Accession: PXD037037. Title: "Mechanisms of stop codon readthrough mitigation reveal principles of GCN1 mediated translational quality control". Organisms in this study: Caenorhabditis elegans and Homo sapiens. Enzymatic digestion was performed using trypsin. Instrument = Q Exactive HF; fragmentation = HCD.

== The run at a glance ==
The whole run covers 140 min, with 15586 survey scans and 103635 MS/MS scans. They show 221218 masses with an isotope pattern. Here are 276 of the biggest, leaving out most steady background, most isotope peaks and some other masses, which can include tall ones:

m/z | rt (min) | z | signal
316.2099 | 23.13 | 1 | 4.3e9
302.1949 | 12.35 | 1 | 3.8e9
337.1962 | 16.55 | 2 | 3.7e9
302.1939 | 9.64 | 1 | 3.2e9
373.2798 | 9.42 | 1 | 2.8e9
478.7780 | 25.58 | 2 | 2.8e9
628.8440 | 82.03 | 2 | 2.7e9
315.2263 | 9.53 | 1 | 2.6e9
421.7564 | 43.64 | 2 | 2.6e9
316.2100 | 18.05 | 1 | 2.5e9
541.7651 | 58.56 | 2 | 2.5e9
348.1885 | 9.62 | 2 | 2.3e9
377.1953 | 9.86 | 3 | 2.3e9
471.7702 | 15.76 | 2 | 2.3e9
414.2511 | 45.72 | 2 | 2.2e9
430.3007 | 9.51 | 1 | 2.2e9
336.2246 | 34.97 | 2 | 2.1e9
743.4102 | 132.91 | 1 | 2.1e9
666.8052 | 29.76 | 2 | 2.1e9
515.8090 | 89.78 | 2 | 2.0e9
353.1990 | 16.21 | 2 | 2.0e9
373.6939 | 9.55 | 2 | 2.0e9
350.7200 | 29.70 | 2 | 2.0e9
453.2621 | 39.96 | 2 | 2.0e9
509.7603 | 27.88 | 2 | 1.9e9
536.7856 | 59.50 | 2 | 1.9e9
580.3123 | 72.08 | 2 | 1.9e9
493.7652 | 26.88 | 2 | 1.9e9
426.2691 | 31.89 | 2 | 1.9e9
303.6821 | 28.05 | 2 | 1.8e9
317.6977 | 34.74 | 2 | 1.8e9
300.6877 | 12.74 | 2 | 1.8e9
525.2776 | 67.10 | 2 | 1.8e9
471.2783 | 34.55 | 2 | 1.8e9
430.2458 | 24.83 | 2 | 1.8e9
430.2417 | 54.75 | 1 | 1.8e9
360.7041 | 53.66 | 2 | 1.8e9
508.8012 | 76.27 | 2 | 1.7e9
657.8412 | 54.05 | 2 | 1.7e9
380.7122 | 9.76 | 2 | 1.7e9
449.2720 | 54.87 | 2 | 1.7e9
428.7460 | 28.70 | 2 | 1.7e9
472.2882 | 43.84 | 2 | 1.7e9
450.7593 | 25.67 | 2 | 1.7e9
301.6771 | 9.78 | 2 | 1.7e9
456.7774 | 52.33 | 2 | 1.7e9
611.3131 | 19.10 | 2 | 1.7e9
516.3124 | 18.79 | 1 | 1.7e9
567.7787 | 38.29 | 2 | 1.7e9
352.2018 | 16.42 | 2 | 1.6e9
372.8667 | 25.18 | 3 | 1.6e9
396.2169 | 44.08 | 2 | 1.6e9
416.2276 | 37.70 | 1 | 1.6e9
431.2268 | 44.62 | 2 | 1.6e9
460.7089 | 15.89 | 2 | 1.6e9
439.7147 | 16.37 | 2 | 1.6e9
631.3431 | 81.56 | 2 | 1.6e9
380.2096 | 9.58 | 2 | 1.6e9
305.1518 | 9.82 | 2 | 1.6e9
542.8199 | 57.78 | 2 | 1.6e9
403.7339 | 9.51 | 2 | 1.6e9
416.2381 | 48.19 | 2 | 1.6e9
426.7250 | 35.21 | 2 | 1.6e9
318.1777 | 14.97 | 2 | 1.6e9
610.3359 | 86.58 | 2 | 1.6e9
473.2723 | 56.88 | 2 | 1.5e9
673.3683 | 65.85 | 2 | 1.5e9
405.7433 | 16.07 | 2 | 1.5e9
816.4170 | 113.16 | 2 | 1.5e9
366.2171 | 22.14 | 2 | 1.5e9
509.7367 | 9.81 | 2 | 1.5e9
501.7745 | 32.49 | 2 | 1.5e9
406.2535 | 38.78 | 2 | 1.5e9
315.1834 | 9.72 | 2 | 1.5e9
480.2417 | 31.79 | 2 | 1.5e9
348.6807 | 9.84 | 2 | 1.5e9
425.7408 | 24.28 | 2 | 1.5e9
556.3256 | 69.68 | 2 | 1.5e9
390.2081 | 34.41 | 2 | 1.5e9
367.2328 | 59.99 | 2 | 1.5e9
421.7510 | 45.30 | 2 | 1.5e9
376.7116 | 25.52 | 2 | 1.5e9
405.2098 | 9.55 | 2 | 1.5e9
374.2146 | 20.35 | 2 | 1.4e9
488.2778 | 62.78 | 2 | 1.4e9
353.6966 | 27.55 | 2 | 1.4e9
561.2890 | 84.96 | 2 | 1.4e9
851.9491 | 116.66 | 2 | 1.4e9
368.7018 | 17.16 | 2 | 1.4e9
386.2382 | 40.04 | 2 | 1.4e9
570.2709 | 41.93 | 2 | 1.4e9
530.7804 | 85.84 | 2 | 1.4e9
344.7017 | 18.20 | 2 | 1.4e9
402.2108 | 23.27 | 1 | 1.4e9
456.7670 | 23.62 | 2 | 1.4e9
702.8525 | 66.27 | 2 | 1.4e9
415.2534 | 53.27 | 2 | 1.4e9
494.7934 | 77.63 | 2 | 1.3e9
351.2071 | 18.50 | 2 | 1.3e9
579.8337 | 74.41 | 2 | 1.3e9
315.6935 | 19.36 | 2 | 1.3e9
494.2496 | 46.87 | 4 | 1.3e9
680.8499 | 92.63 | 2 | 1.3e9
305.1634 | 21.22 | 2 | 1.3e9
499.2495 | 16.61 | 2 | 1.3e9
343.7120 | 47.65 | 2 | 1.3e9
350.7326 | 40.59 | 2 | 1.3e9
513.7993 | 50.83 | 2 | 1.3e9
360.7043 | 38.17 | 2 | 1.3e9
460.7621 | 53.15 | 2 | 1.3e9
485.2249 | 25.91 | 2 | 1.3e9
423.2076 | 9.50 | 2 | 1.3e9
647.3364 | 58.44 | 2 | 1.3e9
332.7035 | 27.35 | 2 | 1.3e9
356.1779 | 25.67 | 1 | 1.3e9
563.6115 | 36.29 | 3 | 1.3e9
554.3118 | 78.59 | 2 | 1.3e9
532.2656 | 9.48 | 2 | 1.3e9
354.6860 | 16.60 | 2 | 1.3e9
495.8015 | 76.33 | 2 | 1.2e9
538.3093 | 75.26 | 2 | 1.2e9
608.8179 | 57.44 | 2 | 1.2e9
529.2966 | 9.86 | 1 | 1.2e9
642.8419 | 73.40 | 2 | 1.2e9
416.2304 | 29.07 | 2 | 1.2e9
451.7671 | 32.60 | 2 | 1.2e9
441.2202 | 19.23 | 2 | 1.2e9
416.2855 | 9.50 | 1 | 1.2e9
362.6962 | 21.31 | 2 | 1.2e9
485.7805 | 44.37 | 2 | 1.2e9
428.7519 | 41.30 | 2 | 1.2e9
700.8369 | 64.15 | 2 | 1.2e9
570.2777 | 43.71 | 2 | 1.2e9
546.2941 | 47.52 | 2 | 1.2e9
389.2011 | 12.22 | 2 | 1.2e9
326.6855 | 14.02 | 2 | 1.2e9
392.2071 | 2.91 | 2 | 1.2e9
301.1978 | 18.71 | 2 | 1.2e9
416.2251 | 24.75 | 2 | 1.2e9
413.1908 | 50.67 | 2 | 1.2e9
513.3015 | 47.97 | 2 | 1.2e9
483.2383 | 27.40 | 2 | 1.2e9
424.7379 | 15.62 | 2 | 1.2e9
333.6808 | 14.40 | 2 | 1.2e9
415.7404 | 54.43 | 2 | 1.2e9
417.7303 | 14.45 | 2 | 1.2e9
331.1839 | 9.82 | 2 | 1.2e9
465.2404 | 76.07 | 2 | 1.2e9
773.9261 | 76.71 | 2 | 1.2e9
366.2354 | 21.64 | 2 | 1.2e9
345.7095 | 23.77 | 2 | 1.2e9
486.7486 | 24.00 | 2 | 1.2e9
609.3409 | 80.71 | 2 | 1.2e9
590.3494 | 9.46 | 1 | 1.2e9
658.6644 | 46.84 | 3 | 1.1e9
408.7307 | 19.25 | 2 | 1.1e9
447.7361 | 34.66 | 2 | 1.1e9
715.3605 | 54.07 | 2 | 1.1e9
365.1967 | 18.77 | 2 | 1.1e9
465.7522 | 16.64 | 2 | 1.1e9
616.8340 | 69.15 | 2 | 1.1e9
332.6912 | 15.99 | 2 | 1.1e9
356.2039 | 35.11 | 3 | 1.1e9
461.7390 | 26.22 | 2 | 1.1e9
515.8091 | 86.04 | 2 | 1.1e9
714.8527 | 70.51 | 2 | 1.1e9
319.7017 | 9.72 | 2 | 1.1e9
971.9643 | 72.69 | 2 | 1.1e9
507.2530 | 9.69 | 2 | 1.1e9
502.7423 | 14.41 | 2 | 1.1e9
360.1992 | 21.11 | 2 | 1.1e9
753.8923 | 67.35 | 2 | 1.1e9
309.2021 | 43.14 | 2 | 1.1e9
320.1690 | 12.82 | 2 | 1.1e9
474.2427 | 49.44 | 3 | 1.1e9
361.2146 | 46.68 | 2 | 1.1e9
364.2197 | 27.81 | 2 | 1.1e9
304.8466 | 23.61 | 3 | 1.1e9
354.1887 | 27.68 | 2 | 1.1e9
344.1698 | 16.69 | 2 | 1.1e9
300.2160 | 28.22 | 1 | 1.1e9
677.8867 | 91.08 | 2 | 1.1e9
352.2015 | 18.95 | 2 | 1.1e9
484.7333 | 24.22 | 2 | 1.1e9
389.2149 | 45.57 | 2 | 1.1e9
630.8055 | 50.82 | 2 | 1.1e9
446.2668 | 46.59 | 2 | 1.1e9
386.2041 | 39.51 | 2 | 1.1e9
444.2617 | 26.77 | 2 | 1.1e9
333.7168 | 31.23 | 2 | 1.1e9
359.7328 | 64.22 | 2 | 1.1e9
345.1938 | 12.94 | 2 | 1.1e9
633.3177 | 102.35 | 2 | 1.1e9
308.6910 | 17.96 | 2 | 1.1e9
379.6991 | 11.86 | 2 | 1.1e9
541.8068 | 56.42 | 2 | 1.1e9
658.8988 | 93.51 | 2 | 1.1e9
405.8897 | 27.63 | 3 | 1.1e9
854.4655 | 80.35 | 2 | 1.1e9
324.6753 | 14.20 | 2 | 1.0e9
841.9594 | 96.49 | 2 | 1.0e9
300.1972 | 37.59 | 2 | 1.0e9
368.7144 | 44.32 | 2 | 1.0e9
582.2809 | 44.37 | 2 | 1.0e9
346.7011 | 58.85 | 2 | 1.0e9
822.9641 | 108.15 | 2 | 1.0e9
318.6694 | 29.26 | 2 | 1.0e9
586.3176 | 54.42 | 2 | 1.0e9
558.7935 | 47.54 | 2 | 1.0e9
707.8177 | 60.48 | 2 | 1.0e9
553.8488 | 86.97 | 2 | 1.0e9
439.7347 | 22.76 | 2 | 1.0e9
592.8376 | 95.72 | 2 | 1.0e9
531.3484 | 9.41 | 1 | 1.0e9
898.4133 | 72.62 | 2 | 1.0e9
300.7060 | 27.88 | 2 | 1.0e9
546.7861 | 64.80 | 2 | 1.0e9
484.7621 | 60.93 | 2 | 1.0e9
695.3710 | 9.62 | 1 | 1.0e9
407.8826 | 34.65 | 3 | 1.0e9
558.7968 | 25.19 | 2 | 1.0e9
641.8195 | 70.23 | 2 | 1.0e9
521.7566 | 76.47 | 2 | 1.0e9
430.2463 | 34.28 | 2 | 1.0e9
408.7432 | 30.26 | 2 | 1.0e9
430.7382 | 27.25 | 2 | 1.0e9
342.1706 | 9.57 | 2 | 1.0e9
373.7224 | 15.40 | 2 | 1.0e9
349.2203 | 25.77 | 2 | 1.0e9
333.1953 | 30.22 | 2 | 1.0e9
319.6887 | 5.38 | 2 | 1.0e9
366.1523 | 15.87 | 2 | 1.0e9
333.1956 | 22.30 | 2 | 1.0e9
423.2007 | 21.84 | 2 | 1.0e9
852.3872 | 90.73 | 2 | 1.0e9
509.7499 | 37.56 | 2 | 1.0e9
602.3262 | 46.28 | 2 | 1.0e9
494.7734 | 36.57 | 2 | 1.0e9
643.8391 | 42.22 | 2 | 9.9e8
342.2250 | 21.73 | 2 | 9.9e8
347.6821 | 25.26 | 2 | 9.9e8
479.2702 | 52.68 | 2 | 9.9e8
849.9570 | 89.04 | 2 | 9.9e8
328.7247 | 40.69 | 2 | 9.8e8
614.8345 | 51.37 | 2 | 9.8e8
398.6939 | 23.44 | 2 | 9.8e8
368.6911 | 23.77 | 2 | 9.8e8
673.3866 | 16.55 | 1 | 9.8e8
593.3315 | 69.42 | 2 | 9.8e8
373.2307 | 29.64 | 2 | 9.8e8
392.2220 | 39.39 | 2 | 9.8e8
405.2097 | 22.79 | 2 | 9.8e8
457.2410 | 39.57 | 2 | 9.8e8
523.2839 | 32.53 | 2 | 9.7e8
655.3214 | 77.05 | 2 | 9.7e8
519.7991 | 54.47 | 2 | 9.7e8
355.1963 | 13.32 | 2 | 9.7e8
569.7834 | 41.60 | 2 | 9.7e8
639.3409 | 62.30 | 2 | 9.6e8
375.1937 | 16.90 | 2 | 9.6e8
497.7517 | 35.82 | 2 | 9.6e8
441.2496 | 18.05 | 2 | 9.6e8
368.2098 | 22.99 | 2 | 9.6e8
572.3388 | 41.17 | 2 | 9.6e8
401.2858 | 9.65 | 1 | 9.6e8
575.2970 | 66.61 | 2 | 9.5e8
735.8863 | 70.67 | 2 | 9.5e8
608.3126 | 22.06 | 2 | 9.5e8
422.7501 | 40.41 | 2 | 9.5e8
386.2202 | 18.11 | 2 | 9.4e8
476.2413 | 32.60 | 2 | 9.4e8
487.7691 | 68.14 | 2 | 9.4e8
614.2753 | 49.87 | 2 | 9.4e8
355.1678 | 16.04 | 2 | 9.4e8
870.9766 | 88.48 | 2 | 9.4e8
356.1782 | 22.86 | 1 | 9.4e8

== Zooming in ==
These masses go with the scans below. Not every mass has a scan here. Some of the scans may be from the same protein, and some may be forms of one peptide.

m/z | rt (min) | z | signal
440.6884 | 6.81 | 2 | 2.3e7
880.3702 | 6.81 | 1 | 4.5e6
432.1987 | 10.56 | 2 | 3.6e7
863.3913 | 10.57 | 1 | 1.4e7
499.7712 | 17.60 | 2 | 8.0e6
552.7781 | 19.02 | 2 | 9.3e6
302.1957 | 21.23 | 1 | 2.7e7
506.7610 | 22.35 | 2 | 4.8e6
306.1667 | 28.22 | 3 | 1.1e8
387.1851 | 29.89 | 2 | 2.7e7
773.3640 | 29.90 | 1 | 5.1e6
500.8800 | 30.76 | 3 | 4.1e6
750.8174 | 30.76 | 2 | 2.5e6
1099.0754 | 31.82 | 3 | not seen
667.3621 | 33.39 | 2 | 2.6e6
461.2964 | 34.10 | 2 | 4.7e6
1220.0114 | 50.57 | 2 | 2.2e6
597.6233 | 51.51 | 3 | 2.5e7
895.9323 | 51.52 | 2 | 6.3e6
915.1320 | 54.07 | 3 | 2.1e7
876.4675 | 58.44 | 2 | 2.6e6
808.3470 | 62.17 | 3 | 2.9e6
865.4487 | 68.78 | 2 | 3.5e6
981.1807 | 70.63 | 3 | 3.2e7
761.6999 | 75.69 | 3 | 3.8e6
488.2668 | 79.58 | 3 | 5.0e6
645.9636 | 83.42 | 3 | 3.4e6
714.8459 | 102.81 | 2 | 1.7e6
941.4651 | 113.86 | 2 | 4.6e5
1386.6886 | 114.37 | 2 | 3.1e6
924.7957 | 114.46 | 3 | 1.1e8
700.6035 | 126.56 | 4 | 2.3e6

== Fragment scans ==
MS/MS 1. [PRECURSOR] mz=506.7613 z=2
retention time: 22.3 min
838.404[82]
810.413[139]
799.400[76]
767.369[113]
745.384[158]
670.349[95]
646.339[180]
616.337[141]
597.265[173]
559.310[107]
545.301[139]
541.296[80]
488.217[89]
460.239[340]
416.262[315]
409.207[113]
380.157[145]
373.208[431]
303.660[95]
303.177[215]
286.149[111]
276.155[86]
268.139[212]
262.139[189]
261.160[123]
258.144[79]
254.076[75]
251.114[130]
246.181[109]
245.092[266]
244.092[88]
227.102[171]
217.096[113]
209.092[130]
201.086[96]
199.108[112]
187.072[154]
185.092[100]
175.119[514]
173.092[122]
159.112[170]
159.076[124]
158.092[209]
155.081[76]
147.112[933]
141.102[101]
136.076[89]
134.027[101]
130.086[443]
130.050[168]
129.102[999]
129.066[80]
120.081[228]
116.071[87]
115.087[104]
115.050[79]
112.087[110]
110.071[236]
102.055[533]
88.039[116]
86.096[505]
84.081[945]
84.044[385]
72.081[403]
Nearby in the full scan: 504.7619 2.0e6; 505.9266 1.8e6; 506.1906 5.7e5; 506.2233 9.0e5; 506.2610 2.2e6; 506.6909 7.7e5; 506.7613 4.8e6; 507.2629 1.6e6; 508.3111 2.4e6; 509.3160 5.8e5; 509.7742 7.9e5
Rank 1: E(-h2o)REAELGAR
Assignment confidence: 0.85
Runners-up: none of these (0.15)
From: Polyadenylate-binding protein 1 (PABPC1, P11940, Homo sapiens) (or a close relative)
Annotated peaks:
175.12,y1
303.18,y3
416.26,y4
545.30,y5
616.34,y6
745.38,y7
268.14,b2
597.27,b5
767.37,b7
838.40,b8
158.09,y1-17
286.15,y3-17
251.11,b2-17
380.16,b3-17
84.04,a1
810.41,a8
86.10,immonium L/I
102.06,immonium E
112.09,immonium R-17

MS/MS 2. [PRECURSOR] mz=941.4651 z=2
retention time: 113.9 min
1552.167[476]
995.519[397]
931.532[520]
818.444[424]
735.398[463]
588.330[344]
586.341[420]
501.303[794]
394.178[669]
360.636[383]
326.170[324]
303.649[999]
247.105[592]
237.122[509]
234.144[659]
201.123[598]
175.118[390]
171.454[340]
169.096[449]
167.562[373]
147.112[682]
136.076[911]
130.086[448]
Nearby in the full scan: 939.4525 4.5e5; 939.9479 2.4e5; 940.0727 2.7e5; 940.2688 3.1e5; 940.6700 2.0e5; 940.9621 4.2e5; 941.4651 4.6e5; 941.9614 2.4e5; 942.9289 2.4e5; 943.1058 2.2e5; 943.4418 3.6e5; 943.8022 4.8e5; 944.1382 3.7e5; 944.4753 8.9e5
Rank 1: YTFFNNVLM(ox)FSPAVSK at M+1
Assignment confidence: 0.75
Runners-up: YTFFN(deam)NVLM(ox)FSPAVSK (0.05); YTFFNN(deam)VLM(ox)FSPAVSK (0.05)
From: Dermatan-sulfate epimerase (DSE, Q9UL01, Homo sapiens)
Annotated peaks for the first candidate:
147.11,y1
234.14,y2
501.30,y5
588.33,y6
735.40,y7
995.52,y9
130.09,y1-17
247.11,b2-18
394.18,b3-18
237.12,a2
169.10,internal PA
136.08,immonium Y

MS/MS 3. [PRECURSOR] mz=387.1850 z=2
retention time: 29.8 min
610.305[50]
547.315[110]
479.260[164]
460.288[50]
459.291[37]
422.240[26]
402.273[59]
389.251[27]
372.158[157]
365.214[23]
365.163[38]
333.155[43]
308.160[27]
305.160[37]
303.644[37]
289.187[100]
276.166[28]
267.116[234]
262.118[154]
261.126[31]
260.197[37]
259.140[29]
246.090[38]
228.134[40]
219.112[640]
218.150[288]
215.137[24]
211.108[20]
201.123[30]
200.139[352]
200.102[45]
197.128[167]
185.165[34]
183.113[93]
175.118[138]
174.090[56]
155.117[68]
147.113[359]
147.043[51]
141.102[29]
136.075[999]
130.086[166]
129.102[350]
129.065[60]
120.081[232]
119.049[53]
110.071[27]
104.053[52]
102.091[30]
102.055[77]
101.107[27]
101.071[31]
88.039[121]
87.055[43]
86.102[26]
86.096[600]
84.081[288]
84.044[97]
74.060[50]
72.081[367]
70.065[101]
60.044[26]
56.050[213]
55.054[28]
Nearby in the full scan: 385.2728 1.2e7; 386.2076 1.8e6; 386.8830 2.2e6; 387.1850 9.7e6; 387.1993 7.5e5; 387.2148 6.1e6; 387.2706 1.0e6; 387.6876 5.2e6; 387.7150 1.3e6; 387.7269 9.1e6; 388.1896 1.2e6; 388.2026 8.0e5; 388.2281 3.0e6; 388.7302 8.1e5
Rank 1: YMGGFAK
Assignment confidence: 0.99
From: NADH dehydrogenase [ubiquinone] 1 beta subcomplex subunit 3 (NDUFB3, O43676, Homo sapiens)
Annotated peaks:
147.11,y1
218.15,y2
365.21,y3
422.24,y4
479.26,y5
610.31,y6
129.10,y1-18
130.09,y1-17
200.14,y2-18
201.12,y2-17
267.12,a2
246.09,internal MGG
262.12,internal GGF
333.16,internal GGFA
84.08,immonium K-17
101.11,immonium K
104.05,immonium M
120.08,immonium F
136.08,immonium Y

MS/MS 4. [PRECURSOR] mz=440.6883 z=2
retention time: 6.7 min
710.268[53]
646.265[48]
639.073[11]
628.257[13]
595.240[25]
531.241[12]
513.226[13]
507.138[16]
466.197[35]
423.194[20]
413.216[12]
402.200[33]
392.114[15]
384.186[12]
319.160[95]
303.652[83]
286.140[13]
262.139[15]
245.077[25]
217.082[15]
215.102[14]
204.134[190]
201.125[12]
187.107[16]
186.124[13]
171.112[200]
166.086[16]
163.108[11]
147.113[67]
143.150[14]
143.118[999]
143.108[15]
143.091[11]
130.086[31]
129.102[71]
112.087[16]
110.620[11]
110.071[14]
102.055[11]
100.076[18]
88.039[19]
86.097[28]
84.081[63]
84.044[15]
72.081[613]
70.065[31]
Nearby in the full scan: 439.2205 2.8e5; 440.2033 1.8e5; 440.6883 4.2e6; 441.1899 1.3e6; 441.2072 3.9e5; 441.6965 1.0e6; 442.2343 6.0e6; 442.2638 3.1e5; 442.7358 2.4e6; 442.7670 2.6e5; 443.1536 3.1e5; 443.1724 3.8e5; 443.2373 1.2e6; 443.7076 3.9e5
Rank 1: AVDEM(ox)N(deam)GK
Assignment confidence: 0.99
From: Polyadenylate-binding protein 1 (PABPC1, P11940, Homo sapiens) (or a close relative)
Annotated peaks:
147.11,y1
204.13,y2
319.16,y3
466.20,y4
595.24,y5
710.27,y6
171.11,b2
286.14,b3
129.10,y1-18
130.09,y1-17
186.12,y2-18
187.11,y2-17
402.20,y4-64
531.24,y5-64
646.27,y6-64
143.12,a2
215.10,internal VD
217.08,internal DE-28
245.08,internal DE
392.11,internal DEM(ox)
507.14,internal DEM(ox)N(deam)
72.08,immonium V
84.04,immonium E-18
84.08,immonium K-17
88.04,immonium D
102.06,immonium E

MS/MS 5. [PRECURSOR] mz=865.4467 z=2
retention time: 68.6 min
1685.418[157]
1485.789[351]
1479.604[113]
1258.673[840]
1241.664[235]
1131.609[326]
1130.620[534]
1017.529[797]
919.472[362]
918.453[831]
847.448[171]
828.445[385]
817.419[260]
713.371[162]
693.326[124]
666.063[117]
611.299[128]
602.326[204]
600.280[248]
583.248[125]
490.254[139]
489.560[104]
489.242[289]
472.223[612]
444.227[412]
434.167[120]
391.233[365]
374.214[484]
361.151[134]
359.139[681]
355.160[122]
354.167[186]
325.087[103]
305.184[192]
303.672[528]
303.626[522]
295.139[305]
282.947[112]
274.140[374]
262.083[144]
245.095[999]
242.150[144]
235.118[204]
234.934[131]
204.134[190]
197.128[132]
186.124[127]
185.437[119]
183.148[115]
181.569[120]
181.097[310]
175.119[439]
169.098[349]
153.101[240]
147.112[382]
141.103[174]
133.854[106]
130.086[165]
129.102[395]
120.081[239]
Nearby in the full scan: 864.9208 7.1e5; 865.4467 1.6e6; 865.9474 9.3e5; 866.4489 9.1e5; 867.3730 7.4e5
Rank 1: PM(ox)NIQLVTSQIDAQR
Assignment confidence: 0.98
From: THO complex subunit 4 (ALYREF, Q86V81, Homo sapiens)
Annotated peaks:
175.12,y1
374.21,y3
489.24,y4
602.33,y5
817.42,y7
918.45,y8
1017.53,y9
1130.62,y10
1258.67,y11
1485.79,y13
245.10,b2
359.14,b3
472.22,b4
600.28,b5
713.37,b6
1241.66,b11
181.10,b2-64
295.14,b3-64
583.25,b5-17
444.23,a4
242.15,internal IQ
262.08,internal M(ox)N

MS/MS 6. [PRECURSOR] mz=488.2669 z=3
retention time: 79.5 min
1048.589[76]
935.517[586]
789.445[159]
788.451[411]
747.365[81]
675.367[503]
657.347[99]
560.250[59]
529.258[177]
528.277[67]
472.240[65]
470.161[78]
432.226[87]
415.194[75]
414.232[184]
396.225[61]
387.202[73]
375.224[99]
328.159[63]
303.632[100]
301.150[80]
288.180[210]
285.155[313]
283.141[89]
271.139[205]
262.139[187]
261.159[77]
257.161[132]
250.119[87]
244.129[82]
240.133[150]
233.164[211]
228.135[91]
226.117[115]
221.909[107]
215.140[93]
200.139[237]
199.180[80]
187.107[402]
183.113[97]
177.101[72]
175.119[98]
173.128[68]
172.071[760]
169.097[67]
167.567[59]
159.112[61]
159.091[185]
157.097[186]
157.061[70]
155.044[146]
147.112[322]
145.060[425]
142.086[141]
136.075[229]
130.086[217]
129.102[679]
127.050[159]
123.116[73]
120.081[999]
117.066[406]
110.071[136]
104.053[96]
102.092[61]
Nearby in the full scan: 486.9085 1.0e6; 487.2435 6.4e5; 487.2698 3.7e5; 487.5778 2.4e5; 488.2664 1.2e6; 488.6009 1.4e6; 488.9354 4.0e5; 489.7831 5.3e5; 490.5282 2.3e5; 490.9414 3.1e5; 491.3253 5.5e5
Rank 1: SGVGNIFIK(cm)NLDK
Assignment confidence: 0.75
Runners-up: none of these (0.25)
From: Polyadenylate-binding protein 1 (PABPC1, P11940, Homo sapiens) (or a close relative), if the peptide is right
Annotated peaks:
147.11,y1
262.14,y2
375.22,y3
675.37,y5
788.45,y6
935.52,y7
145.06,b2
244.13,b3
301.15,b4
415.19,b5
528.28,b6
129.10,y1-18
130.09,y1-17
472.24,y4-17
127.05,b2-18
226.12,b3-18
283.14,b4-18
117.07,a2
157.10,internal GV
172.07,internal GN
200.14,internal NI-28
228.14,internal NI
233.16,internal IF-28
261.16,internal IF
271.14,internal VGN
285.16,internal GNI
328.16,internal GVGN
414.23,internal IK(cm)N
432.23,internal GNIF
529.26,internal K(cm)NLD
120.08,immonium F

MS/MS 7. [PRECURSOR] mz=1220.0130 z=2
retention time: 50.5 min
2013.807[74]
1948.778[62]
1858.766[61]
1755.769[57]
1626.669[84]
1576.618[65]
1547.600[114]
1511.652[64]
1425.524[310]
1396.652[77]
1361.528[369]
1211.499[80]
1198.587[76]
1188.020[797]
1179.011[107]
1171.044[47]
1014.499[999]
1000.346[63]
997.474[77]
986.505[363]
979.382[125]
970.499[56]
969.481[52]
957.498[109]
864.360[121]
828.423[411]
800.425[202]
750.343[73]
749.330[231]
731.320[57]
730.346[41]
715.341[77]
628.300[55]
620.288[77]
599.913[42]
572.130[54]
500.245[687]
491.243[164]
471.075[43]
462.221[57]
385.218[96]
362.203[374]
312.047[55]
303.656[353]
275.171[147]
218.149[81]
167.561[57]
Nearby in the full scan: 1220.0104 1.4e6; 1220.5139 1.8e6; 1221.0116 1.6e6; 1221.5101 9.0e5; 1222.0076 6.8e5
Rank 1: RVEDQSIWPSM(ox)DDDEEESGAK
Assignment confidence: 0.99
From: Transmembrane protein 115 (TMEM115, Q12893, Homo sapiens)
Annotated peaks:
218.15,y2
275.17,y3
362.20,y4
491.24,y5
620.29,y6
749.33,y7
864.36,y8
979.38,y9
1425.52,y13
385.22,b3
500.25,b4
628.30,b5
715.34,b6
828.42,b7
1014.50,b8
1198.59,b10
1948.78,b16
731.32,y7-18
1361.53,y13-64
1547.60,y14-64
997.47,b8-17
1396.65,b12-64
800.43,a7
986.51,a8
1188.02,parent-64(2+)
1211.50,parent-17(2+)

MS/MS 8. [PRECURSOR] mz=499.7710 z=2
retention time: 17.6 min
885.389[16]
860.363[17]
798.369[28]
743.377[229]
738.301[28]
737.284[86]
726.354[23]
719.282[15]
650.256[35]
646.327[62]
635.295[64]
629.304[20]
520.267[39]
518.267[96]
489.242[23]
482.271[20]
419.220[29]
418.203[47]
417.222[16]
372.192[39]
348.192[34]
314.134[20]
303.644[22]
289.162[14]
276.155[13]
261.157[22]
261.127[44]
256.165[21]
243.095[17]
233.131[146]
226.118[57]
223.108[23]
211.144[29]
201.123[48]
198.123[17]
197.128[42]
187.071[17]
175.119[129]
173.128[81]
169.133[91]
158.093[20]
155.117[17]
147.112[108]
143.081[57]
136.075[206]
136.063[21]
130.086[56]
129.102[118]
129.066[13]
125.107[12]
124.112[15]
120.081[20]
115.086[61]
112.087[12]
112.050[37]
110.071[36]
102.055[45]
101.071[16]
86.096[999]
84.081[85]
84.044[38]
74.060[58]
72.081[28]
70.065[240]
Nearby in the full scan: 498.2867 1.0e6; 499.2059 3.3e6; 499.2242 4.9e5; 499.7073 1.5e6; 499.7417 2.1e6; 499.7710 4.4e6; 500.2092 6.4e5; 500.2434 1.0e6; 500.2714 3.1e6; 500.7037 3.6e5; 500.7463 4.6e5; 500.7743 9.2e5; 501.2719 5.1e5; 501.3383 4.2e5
Rank 1: AAIPQTQNR
Assignment confidence: 0.99
From: Polyadenylate-binding protein 1 (PABPC1, P11940, Homo sapiens)
Annotated peaks:
175.12,y1
289.16,y2
417.22,y3
518.27,y4
646.33,y5
743.38,y6
372.19,y6(2+)
143.08,b2
256.17,b3
158.09,y1-17
629.30,y5-17
726.35,y6-17
115.09,a2
198.12,internal PQ-28
211.14,internal IP
226.12,internal PQ
70.07,immonium P
74.06,immonium T
84.04,immonium Q-17
86.10,immonium L/I
101.07,immonium Q
112.09,immonium R-17

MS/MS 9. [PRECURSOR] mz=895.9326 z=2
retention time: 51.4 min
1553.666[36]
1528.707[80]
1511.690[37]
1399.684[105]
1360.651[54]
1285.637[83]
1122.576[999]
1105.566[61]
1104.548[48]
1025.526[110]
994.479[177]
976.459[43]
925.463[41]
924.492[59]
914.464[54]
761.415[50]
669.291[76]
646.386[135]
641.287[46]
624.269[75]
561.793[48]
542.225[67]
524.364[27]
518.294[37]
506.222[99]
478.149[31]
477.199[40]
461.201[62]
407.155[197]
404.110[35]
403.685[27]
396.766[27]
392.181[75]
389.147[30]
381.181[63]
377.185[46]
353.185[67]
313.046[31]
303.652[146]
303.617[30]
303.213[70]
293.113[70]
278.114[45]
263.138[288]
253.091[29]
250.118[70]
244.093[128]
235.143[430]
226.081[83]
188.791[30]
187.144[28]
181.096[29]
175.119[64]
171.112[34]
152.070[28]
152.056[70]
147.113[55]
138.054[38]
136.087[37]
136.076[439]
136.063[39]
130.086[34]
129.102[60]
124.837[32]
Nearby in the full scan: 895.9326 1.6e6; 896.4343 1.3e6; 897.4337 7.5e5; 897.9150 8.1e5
Rank 1: VYENYPTYDLTERK
Assignment confidence: 0.99
From: Protein DEK (DEK, P35659, Homo sapiens)
Annotated peaks:
147.11,y1
303.21,y2
646.39,y5
761.42,y6
1025.53,y8
1122.58,y9
561.79,y9(2+)
1285.64,y10
1399.68,y11
263.14,b2
392.18,b3
506.22,b4
669.29,b5
129.10,y1-18
130.09,y1-17
1511.69,y12-17
235.14,a2
641.29,a5
226.08,internal EN-18
244.09,internal EN
250.12,internal NY-28
278.11,internal NY
293.11,internal YE
389.15,internal YEN-18
407.16,internal YEN
477.20,internal PTYD
136.08,immonium Y

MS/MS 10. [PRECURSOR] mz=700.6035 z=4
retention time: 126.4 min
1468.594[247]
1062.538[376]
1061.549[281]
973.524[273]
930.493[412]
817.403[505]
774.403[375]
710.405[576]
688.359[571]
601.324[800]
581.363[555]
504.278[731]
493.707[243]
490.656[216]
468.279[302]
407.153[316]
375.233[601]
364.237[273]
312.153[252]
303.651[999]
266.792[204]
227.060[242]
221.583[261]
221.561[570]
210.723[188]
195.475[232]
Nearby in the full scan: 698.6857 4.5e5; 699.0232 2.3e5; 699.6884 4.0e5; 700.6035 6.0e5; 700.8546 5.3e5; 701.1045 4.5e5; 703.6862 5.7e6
Rank 1: unknown

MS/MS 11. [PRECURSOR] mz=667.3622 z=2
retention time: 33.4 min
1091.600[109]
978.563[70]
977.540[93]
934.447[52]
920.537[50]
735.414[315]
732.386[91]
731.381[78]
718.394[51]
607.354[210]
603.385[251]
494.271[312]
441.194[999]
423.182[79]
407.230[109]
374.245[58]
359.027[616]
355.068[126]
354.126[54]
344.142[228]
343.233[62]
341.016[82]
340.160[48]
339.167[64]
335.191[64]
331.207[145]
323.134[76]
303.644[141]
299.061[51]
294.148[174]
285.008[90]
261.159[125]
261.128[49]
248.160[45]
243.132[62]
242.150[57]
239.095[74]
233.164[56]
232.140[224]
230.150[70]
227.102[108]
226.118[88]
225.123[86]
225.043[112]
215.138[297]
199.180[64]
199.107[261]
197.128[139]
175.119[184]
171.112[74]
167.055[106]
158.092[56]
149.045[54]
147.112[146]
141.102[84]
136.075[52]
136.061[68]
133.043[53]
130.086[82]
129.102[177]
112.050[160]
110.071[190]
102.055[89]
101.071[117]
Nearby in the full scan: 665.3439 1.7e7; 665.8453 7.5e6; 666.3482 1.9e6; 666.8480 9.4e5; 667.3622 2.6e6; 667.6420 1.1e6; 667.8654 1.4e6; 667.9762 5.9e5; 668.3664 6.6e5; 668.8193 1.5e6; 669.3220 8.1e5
Rank 1: ELNGK(cam)QIYVGR
Assignment confidence: 0.90
From: Polyadenylate-binding protein 1 (PABPC1, P11940, Homo sapiens) (or a close relative)
Annotated peaks:
175.12,y1
232.14,y2
331.21,y3
494.27,y4
607.35,y5
735.41,y6
920.54,y7
977.54,y8
1091.60,y9
243.13,b2
158.09,y1-17
718.39,y6-17
225.12,b2-18
339.17,b3-18
102.06,a1
215.14,a2
101.07,immonium Q
136.08,immonium Y

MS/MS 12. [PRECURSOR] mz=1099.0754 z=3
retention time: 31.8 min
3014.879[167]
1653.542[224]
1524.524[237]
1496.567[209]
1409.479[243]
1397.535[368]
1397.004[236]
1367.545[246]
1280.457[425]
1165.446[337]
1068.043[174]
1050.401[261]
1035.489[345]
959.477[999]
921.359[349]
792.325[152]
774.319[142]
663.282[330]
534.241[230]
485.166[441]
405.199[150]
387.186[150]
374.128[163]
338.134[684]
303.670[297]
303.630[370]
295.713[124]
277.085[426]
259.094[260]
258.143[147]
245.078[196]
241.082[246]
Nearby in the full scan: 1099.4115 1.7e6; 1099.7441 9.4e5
Rank 1: EPEM(ox)PGPREESEEEEDEDDEEEEEEEK
Assignment confidence: 0.90
From: Protein DEK (DEK, P35659, Homo sapiens)
Annotated peaks:
405.20,y3
534.24,y4
663.28,y5
792.33,y6
921.36,y7
1050.40,y8
1165.45,y9
1280.46,y10
1524.52,y12
1397.00,y23(2+)
258.14,y2-18
387.19,y3-18
774.32,y6-18
338.13,b3-18
485.17,b4-18
1367.55,b12-17
1496.57,b13-17
241.08,internal EE-18
245.08,internal ED
259.09,internal EE
277.09,internal EM(ox)

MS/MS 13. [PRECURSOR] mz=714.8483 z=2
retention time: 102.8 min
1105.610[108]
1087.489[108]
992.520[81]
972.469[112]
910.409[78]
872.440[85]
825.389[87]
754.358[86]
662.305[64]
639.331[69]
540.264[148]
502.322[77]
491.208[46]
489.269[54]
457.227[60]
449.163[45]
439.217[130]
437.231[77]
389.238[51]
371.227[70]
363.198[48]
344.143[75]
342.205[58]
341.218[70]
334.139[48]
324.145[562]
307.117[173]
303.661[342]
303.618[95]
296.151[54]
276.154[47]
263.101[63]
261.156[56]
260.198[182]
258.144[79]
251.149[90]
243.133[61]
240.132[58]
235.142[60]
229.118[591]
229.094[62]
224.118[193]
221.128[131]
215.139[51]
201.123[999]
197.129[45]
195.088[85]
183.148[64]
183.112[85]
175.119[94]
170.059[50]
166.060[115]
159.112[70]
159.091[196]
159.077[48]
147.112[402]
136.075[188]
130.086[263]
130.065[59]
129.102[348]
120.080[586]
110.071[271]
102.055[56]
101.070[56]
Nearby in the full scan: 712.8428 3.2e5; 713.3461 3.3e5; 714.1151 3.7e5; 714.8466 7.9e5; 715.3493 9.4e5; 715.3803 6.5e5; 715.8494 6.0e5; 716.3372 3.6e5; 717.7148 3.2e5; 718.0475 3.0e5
Rank 1: DLLDFADVTYEK
Assignment confidence: 0.99
From: Dermatan-sulfate epimerase (DSE, Q9UL01, Homo sapiens)
Annotated peaks:
147.11,y1
276.15,y2
439.22,y3
540.26,y4
639.33,y5
754.36,y6
825.39,y7
972.47,y8
1087.49,y9
229.12,b2
342.21,b3
457.23,b4
129.10,y1-18
130.09,y1-17
258.14,y2-18
201.12,a2
263.10,internal DF
334.14,internal DFA
449.16,internal DFAD
489.27,internal LLDF
102.06,immonium E
120.08,immonium F
136.08,immonium Y

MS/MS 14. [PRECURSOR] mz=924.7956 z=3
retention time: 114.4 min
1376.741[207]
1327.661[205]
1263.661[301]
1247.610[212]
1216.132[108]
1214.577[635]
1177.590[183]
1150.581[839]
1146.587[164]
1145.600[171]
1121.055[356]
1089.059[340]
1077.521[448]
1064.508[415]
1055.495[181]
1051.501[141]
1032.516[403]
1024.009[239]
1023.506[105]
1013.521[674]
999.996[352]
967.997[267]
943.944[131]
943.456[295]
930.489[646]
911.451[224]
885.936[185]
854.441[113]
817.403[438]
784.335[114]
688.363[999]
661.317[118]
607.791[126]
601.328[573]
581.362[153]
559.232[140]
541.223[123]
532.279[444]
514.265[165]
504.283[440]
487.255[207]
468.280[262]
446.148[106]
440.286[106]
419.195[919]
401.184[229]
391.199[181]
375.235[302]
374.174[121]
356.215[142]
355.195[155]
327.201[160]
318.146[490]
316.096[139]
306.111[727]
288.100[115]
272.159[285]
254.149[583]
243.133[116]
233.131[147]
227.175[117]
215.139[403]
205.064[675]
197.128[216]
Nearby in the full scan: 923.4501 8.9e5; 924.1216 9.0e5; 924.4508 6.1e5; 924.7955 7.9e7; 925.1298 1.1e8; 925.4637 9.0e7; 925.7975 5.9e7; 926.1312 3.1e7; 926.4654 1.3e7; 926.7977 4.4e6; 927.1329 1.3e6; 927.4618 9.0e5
Rank 1: ITGM(ox)LLEIDNSELLHM(ox)LESPESLR
Assignment confidence: 0.99
From: Polyadenylate-binding protein 1 (PABPC1, P11940, Homo sapiens) (or a close relative)
Annotated peaks:
375.24,y3
504.28,y4
601.33,y5
688.36,y6
817.40,y7
930.49,y8
1077.52,y9
1214.58,y10
607.79,y10(2+)
1327.66,y11
885.94,y15(2+)
943.46,y16(2+)
1000.00,y17(2+)
1064.51,y18(2+)
1121.06,y19(2+)
1177.59,y20(2+)
215.14,b2
272.16,b3
419.20,b4
532.28,b5
487.26,y4-17
1013.52,y9-64
1150.58,y10-64
1263.66,y11-64
1376.74,y12-64
911.45,y16-64(2+)
968.00,y17-64(2+)
1032.52,y18-64(2+)
1055.50,y18-18(2+)
1089.06,y19-64(2+)
1145.60,y20-64(2+)
197.13,b2-18
254.15,b3-18
355.20,b4-64
401.18,b4-18
468.28,b5-64
514.27,b5-18
581.36,b6-64
391.20,a4
205.06,internal GM(ox)
227.18,internal LL
243.13,internal LE
288.10,internal TGM(ox)-18
306.11,internal TGM(ox)
318.15,internal GM(ox)L
356.22,internal LLE
446.15,internal DNSE

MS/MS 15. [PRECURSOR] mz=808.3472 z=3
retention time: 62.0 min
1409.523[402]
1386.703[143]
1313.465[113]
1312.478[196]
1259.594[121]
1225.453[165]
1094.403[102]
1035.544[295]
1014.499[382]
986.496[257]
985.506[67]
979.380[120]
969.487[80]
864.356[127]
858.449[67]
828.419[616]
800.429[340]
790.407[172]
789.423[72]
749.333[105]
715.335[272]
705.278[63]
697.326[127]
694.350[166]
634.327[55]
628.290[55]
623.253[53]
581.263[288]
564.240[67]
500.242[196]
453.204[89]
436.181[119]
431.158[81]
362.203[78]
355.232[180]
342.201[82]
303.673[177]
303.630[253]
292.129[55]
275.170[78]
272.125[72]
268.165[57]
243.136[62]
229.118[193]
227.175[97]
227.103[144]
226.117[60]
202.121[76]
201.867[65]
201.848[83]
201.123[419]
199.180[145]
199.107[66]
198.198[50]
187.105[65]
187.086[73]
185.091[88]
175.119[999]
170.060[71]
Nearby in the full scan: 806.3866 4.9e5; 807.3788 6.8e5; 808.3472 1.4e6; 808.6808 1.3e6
Relative to scan 7, this peptide measures about 15.99 Da lighter. Recurring here: scan 7's b6, b7, b8, y3, y4, y7, y8 and y9. Moved by the same mass: scan 7's y13 to 1409.52.
Rank 1: RVEDQSIWPSMDDDEEESGAK
Assignment confidence: 0.99
From: Transmembrane protein 115 (TMEM115, Q12893, Homo sapiens)
Annotated peaks:
275.17,y3
362.20,y4
749.33,y7
864.36,y8
979.38,y9
1094.40,y10
1225.45,y11
1312.48,y12
1409.52,y13
705.28,y13(2+)
500.24,b4
715.34,b6
828.42,b7
1014.50,b8
201.12,y2-17
697.33,b6-18
800.43,a7
986.50,a8
431.16,internal PSMD

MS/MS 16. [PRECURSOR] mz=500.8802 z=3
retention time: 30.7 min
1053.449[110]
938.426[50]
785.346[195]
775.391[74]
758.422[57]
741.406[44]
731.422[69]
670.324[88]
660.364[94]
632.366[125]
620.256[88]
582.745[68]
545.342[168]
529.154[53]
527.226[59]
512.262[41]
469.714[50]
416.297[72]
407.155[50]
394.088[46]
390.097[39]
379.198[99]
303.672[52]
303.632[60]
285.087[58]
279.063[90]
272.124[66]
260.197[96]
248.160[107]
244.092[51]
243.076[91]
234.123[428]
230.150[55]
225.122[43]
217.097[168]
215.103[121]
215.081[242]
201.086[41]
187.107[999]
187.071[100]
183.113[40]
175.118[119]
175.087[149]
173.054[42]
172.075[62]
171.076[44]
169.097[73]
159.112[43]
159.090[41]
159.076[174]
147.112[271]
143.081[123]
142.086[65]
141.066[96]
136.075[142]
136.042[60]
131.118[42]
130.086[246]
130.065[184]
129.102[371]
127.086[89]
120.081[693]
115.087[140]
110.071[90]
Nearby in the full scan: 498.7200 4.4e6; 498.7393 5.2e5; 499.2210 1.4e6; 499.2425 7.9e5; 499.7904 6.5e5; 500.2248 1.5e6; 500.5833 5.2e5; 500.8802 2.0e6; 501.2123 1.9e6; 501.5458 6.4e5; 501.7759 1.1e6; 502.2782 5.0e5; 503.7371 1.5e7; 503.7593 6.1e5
Rank 1: NFGEDM(diox)DDERLK
Assignment confidence: 0.90
From: Polyadenylate-binding protein 1 (PABPC1, P11940, Homo sapiens) (or a close relative)
Annotated peaks:
147.11,y1
260.20,y2
416.30,y3
545.34,y4
660.36,y5
775.39,y6
938.43,y7
469.71,y7(2+)
1053.45,y8
527.23,y8(2+)
620.26,y10(2+)
129.10,y1-18
130.09,y1-17
379.20,y6-18(2+)
582.75,y9-18(2+)
234.12,a2
394.09,internal DM(diox)D
120.08,immonium F

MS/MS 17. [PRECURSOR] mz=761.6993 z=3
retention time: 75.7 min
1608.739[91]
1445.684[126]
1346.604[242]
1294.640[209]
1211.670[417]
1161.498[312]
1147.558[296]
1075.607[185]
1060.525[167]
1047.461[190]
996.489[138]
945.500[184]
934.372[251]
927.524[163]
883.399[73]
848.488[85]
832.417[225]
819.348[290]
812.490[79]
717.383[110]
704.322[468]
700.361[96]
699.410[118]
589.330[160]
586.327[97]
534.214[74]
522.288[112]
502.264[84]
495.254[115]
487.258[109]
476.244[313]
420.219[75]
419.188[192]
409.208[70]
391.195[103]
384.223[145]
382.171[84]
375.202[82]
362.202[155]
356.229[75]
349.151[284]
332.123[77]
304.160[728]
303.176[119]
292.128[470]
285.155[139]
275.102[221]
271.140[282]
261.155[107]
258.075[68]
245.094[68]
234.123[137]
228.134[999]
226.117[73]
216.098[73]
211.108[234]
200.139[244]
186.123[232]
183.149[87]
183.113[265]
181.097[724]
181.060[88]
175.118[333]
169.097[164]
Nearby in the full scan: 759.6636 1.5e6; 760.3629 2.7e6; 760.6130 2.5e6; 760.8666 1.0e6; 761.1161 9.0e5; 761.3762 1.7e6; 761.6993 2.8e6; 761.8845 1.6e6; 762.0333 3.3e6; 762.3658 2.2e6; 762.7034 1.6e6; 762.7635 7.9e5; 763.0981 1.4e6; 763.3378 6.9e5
Rank 1: YQGVNLYVK(cam)NLDDGIDDER
Assignment confidence: 0.90
From: Polyadenylate-binding protein 1 (PABPC1, P11940, Homo sapiens)
Annotated peaks:
175.12,y1
304.16,y2
419.19,y3
534.21,y4
704.32,y6
819.35,y7
934.37,y8
1047.46,y9
1161.50,y10
1346.60,y11
1445.68,y12
1608.74,y13
996.49,y17(2+)
1060.53,y18(2+)
292.13,b2
349.15,b3
275.10,b2-17
332.12,b3-17
271.14,internal GVN
285.16,internal QGV
384.22,internal GVNL
391.20,internal NLY

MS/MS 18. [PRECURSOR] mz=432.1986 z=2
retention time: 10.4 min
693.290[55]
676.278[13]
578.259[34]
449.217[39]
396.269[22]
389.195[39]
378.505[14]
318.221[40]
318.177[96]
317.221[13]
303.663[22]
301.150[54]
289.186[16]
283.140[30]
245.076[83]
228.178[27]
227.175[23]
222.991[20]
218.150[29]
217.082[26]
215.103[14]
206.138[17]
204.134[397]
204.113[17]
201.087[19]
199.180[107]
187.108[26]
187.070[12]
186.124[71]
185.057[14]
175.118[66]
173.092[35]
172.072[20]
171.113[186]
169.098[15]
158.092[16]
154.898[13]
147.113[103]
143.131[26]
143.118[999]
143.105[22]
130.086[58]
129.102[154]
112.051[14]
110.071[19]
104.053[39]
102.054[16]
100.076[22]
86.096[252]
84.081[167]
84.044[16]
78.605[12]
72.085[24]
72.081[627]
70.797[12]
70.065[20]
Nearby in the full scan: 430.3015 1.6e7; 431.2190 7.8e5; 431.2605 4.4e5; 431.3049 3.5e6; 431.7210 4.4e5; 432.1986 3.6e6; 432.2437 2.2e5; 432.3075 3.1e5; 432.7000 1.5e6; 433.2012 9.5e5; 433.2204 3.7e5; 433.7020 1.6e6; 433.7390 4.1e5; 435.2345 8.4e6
Against scan 4, the neutral mass is about 16.98 Da lighter. Recurring here: scan 4's b2, y1 and y2. Shifted by that mass: that scan's y4 to 449.22, y5 to 578.26, y6 to 693.29.
Rank 1: AVDEMNGK
Assignment confidence: 0.99
From: Polyadenylate-binding protein 1 (PABPC1, P11940, Homo sapiens) (or a close relative)
Annotated peaks:
147.11,y1
204.13,y2
318.18,y3
449.22,y4
578.26,y5
693.29,y6
171.11,b2
129.10,y1-18
130.09,y1-17
186.12,y2-18
187.11,y2-17
301.15,y3-17
143.12,a2
172.07,internal NG
215.10,internal VD
217.08,internal DE-28
245.08,internal DE
72.08,immonium V
84.04,immonium E-18
84.08,immonium K-17
102.05,immonium E
104.05,immonium M

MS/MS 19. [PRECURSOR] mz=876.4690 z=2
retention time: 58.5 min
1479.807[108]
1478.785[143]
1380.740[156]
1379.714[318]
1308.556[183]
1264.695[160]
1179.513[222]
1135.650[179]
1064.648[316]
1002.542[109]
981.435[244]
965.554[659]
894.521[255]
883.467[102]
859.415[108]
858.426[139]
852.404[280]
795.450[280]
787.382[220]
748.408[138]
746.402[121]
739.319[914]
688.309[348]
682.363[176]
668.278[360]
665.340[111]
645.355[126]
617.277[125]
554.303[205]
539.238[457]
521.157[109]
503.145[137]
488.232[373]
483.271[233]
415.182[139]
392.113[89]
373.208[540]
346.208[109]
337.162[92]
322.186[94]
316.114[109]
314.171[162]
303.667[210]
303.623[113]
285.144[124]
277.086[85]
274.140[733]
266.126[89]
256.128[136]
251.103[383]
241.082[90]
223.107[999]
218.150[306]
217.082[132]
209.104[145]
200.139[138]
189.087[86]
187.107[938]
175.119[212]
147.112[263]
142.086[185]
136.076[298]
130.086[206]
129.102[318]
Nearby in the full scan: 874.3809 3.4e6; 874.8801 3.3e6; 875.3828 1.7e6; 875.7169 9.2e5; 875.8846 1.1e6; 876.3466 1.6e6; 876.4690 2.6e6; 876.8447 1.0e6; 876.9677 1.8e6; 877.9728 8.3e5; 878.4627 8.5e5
Rank 1: SK(cm)VDEAVAVLQAHQAK
Assignment confidence: 0.75
Runners-up: none of these (0.25)
From: Polyadenylate-binding protein 1 (PABPC1, P11940, Homo sapiens) (or a close relative), if the peptide is right
Annotated peaks:
147.11,y1
218.15,y2
346.21,y3
483.27,y4
554.30,y5
682.36,y6
795.45,y7
894.52,y8
965.55,y9
1135.65,y11
1264.70,y12
1379.71,y13
1478.79,y14
274.14,b2
373.21,b3
488.23,b4
617.28,b5
688.31,b6
787.38,b7
858.43,b8
129.10,y1-18
130.09,y1-17
200.14,y2-18
665.34,y6-17
256.13,b2-18
316.11,internal DEA
337.16,internal QAH
415.18,internal VDEA

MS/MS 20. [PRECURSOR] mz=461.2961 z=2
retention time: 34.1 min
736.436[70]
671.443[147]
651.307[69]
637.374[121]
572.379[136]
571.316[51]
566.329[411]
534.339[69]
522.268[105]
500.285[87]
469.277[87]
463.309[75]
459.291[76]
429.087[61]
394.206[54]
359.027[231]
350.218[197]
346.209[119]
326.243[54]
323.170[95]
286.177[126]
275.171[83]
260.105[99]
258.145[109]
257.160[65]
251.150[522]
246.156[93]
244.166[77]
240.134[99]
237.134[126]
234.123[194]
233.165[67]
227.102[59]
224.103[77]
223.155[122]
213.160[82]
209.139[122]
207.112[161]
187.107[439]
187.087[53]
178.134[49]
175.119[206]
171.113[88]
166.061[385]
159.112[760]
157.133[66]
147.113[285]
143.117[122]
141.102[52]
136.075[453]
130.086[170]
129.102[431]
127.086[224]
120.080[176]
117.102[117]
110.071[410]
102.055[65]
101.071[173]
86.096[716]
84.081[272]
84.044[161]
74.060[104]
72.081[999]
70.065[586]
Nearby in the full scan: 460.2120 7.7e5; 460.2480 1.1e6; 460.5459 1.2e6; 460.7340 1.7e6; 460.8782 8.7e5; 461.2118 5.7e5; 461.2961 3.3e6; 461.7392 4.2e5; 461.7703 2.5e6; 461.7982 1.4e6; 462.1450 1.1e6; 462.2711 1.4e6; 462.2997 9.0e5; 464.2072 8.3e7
Rank 1: IHVILAQK
Assignment confidence: 0.99
From: Mini-chromosome maintenance complex-binding protein (MCMBP, Q9BTE3, Homo sapiens)
Annotated peaks:
147.11,y1
275.17,y2
346.21,y3
459.29,y4
572.38,y5
671.44,y6
251.15,b2
350.22,b3
129.10,y1-18
130.09,y1-17
257.16,y2-18
258.15,y2-17
223.16,a2
326.24,internal VIL
72.08,immonium V
84.04,immonium Q-17
84.08,immonium K-17
86.10,immonium L/I
101.07,immonium Q
110.07,immonium H
Further peaks fit a co-eluting peptide: SVVAPPGAPK (2+), giving b2 187.11, y2 244.17, b3 286.18, y5 469.28, y6 566.33, y8 736.44

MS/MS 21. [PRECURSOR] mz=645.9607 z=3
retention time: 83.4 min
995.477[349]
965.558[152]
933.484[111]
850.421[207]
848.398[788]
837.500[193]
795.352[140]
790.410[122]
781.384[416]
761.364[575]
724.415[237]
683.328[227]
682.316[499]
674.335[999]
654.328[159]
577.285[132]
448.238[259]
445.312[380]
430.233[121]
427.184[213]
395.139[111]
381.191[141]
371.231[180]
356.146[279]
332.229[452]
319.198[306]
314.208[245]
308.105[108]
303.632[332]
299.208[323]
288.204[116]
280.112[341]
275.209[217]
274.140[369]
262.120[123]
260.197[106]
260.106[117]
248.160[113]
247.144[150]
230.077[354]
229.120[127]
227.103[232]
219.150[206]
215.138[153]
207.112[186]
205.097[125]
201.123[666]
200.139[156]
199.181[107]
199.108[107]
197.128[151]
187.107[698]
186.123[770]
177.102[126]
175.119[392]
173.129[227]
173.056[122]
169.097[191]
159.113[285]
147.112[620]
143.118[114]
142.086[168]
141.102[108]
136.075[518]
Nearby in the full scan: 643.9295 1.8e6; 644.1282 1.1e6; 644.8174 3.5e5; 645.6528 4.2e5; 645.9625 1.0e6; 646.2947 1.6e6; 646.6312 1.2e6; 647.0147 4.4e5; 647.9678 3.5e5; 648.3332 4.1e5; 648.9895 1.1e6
Rank 1: SK(cm)GFGFVC(cam)FSSPEEATK
Assignment confidence: 0.70
Runners-up: none of these (0.30)
From: Polyadenylate-binding protein 1 (PABPC1, P11940, Homo sapiens) (or a close relative), if the peptide is right
Annotated peaks:
147.11,y1
248.16,y2
319.20,y3
448.24,y4
577.29,y5
674.34,y6
761.36,y7
381.19,y7(2+)
848.40,y8
995.48,y9
274.14,b2
682.32,b6
781.38,b7
430.23,y4-18
654.33,a6
262.12,internal GFG
356.15,internal PEE
395.14,internal C(cam)FS
427.18,internal PEEA

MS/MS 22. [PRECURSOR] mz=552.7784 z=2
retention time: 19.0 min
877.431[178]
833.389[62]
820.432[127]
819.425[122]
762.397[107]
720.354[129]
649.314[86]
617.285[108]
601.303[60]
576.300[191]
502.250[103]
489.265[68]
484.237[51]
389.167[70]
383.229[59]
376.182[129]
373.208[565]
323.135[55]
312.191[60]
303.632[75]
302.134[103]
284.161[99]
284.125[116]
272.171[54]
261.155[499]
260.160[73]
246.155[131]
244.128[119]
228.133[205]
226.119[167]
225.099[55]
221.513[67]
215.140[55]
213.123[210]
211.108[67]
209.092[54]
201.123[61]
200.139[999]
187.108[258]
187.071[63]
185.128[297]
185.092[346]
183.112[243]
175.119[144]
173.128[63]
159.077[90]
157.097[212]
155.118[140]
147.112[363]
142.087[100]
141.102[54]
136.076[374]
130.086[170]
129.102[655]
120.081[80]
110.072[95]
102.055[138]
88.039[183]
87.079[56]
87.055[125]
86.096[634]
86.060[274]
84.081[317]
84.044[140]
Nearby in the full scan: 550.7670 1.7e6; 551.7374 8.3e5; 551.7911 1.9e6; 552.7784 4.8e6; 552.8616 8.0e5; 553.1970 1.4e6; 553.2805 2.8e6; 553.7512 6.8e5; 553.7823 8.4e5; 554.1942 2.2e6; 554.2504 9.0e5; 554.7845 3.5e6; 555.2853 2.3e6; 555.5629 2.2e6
Rank 1: NLDK(cm)SIDNK
Assignment confidence: 0.75
Runners-up: none of these (0.25)
From: Polyadenylate-binding protein 1 (PABPC1, P11940, Homo sapiens) (or a close relative), if the peptide is right
Annotated peaks:
147.11,y1
261.16,y2
376.18,y3
489.27,y4
576.30,y5
762.40,y6
877.43,y7
228.13,b2
129.10,y1-18
130.09,y1-17
244.13,y2-17
211.11,b2-17
87.06,a1
200.14,a2
389.17,internal DK(cm)S
502.25,internal LDK(cm)S
84.08,immonium K-17
86.10,immonium L/I
88.04,immonium D

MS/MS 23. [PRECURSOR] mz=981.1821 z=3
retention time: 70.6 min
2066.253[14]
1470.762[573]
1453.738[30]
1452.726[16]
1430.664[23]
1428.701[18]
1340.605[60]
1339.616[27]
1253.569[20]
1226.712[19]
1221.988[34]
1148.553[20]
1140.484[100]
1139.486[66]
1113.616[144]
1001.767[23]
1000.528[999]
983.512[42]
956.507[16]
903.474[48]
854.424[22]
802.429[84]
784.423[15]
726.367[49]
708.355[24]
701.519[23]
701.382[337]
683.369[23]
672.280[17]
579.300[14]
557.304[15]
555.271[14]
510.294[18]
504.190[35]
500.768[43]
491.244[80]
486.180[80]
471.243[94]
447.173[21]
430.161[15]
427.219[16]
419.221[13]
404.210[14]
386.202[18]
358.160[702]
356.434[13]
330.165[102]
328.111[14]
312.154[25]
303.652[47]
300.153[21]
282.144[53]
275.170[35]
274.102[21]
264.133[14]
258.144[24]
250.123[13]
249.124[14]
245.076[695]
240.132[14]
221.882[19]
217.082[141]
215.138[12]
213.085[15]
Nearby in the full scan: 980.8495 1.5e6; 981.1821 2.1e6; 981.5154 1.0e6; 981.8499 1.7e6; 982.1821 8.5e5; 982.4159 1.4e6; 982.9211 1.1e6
Rank 1: not identified

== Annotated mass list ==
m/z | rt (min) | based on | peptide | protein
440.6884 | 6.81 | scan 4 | AVDEM(ox)N(deam)GK | PABPC1 (or a close relative)
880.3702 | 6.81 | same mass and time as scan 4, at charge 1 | AVDEM(ox)N(deam)GK | PABPC1 (or a close relative)
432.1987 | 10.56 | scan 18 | AVDEMNGK | PABPC1 (or a close relative)
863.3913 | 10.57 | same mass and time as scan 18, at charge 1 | AVDEMNGK | PABPC1 (or a close relative)
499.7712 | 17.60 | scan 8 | AAIPQTQNR | PABPC1
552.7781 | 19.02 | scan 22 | NLDK(cm)SIDNK (uncertain) | PABPC1 (or a close relative), if the peptide is right
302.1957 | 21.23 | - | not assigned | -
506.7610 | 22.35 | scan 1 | E(-h2o)REAELGAR | PABPC1 (or a close relative)
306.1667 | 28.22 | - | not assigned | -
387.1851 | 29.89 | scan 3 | YMGGFAK | NDUFB3
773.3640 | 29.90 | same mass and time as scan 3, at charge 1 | YMGGFAK | NDUFB3
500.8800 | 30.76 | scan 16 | NFGEDM(diox)DDERLK | PABPC1 (or a close relative)
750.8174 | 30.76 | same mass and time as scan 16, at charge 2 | NFGEDM(diox)DDERLK | PABPC1 (or a close relative)
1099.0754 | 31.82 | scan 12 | EPEM(ox)PGPREESEEEEDEDDEEEEEEEK | DEK
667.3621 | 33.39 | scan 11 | ELNGK(cam)QIYVGR | PABPC1 (or a close relative)
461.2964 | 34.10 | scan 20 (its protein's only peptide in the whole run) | IHVILAQK | MCMBP (rests on one peptide)
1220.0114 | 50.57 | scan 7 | RVEDQSIWPSM(ox)DDDEEESGAK | TMEM115
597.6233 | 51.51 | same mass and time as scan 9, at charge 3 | VYENYPTYDLTERK | DEK
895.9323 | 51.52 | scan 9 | VYENYPTYDLTERK | DEK
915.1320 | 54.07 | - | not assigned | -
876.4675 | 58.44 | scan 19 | SK(cm)VDEAVAVLQAHQAK (uncertain) | PABPC1 (or a close relative), if the peptide is right
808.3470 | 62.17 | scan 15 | RVEDQSIWPSMDDDEEESGAK | TMEM115
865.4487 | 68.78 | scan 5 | PM(ox)NIQLVTSQIDAQR | ALYREF
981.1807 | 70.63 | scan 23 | not assigned | -
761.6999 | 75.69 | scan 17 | YQGVNLYVK(cam)NLDDGIDDER | PABPC1
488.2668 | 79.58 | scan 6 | SGVGNIFIK(cm)NLDK (uncertain) | PABPC1 (or a close relative), if the peptide is right
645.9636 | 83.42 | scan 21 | SK(cm)GFGFVC(cam)FSSPEEATK (uncertain) | PABPC1 (or a close relative), if the peptide is right
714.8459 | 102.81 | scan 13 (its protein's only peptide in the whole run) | DLLDFADVTYEK | DSE (rests on one peptide)
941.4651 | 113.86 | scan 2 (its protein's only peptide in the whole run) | YTFFNNVLM(ox)FSPAVSK at M+1 (uncertain) | DSE (rests on one peptide)
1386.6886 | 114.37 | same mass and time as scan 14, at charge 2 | ITGM(ox)LLEIDNSELLHM(ox)LESPESLR | PABPC1 (or a close relative)
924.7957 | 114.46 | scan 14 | ITGM(ox)LLEIDNSELLHM(ox)LESPESLR | PABPC1 (or a close relative)
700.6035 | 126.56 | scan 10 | not assigned | -

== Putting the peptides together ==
- Scans 1, 4, 8, 11, 14, 16, 17 and 18: 7 peptides of Polyadenylate-binding protein 1 (PABPC1, P11940, Homo sapiens). These scans cover residues 178-186, 197-208, 247-265, 291-309, 411-419 and 581-604 of its 636 residues. 5 of the peptides could also come from a close relative. Scans 6, 19, 21 and 22 may belong here too.
- Scans 2 and 13: 2 peptides of Dermatan-sulfate epimerase (DSE, Q9UL01, Homo sapiens). These scans cover residues 477-492 and 858-869 of its 958 residues.
- Scans 9 and 12: 2 peptides of Protein DEK (DEK, P35659, Homo sapiens). These scans cover residues 22-48 and 350-363 of its 375 residues.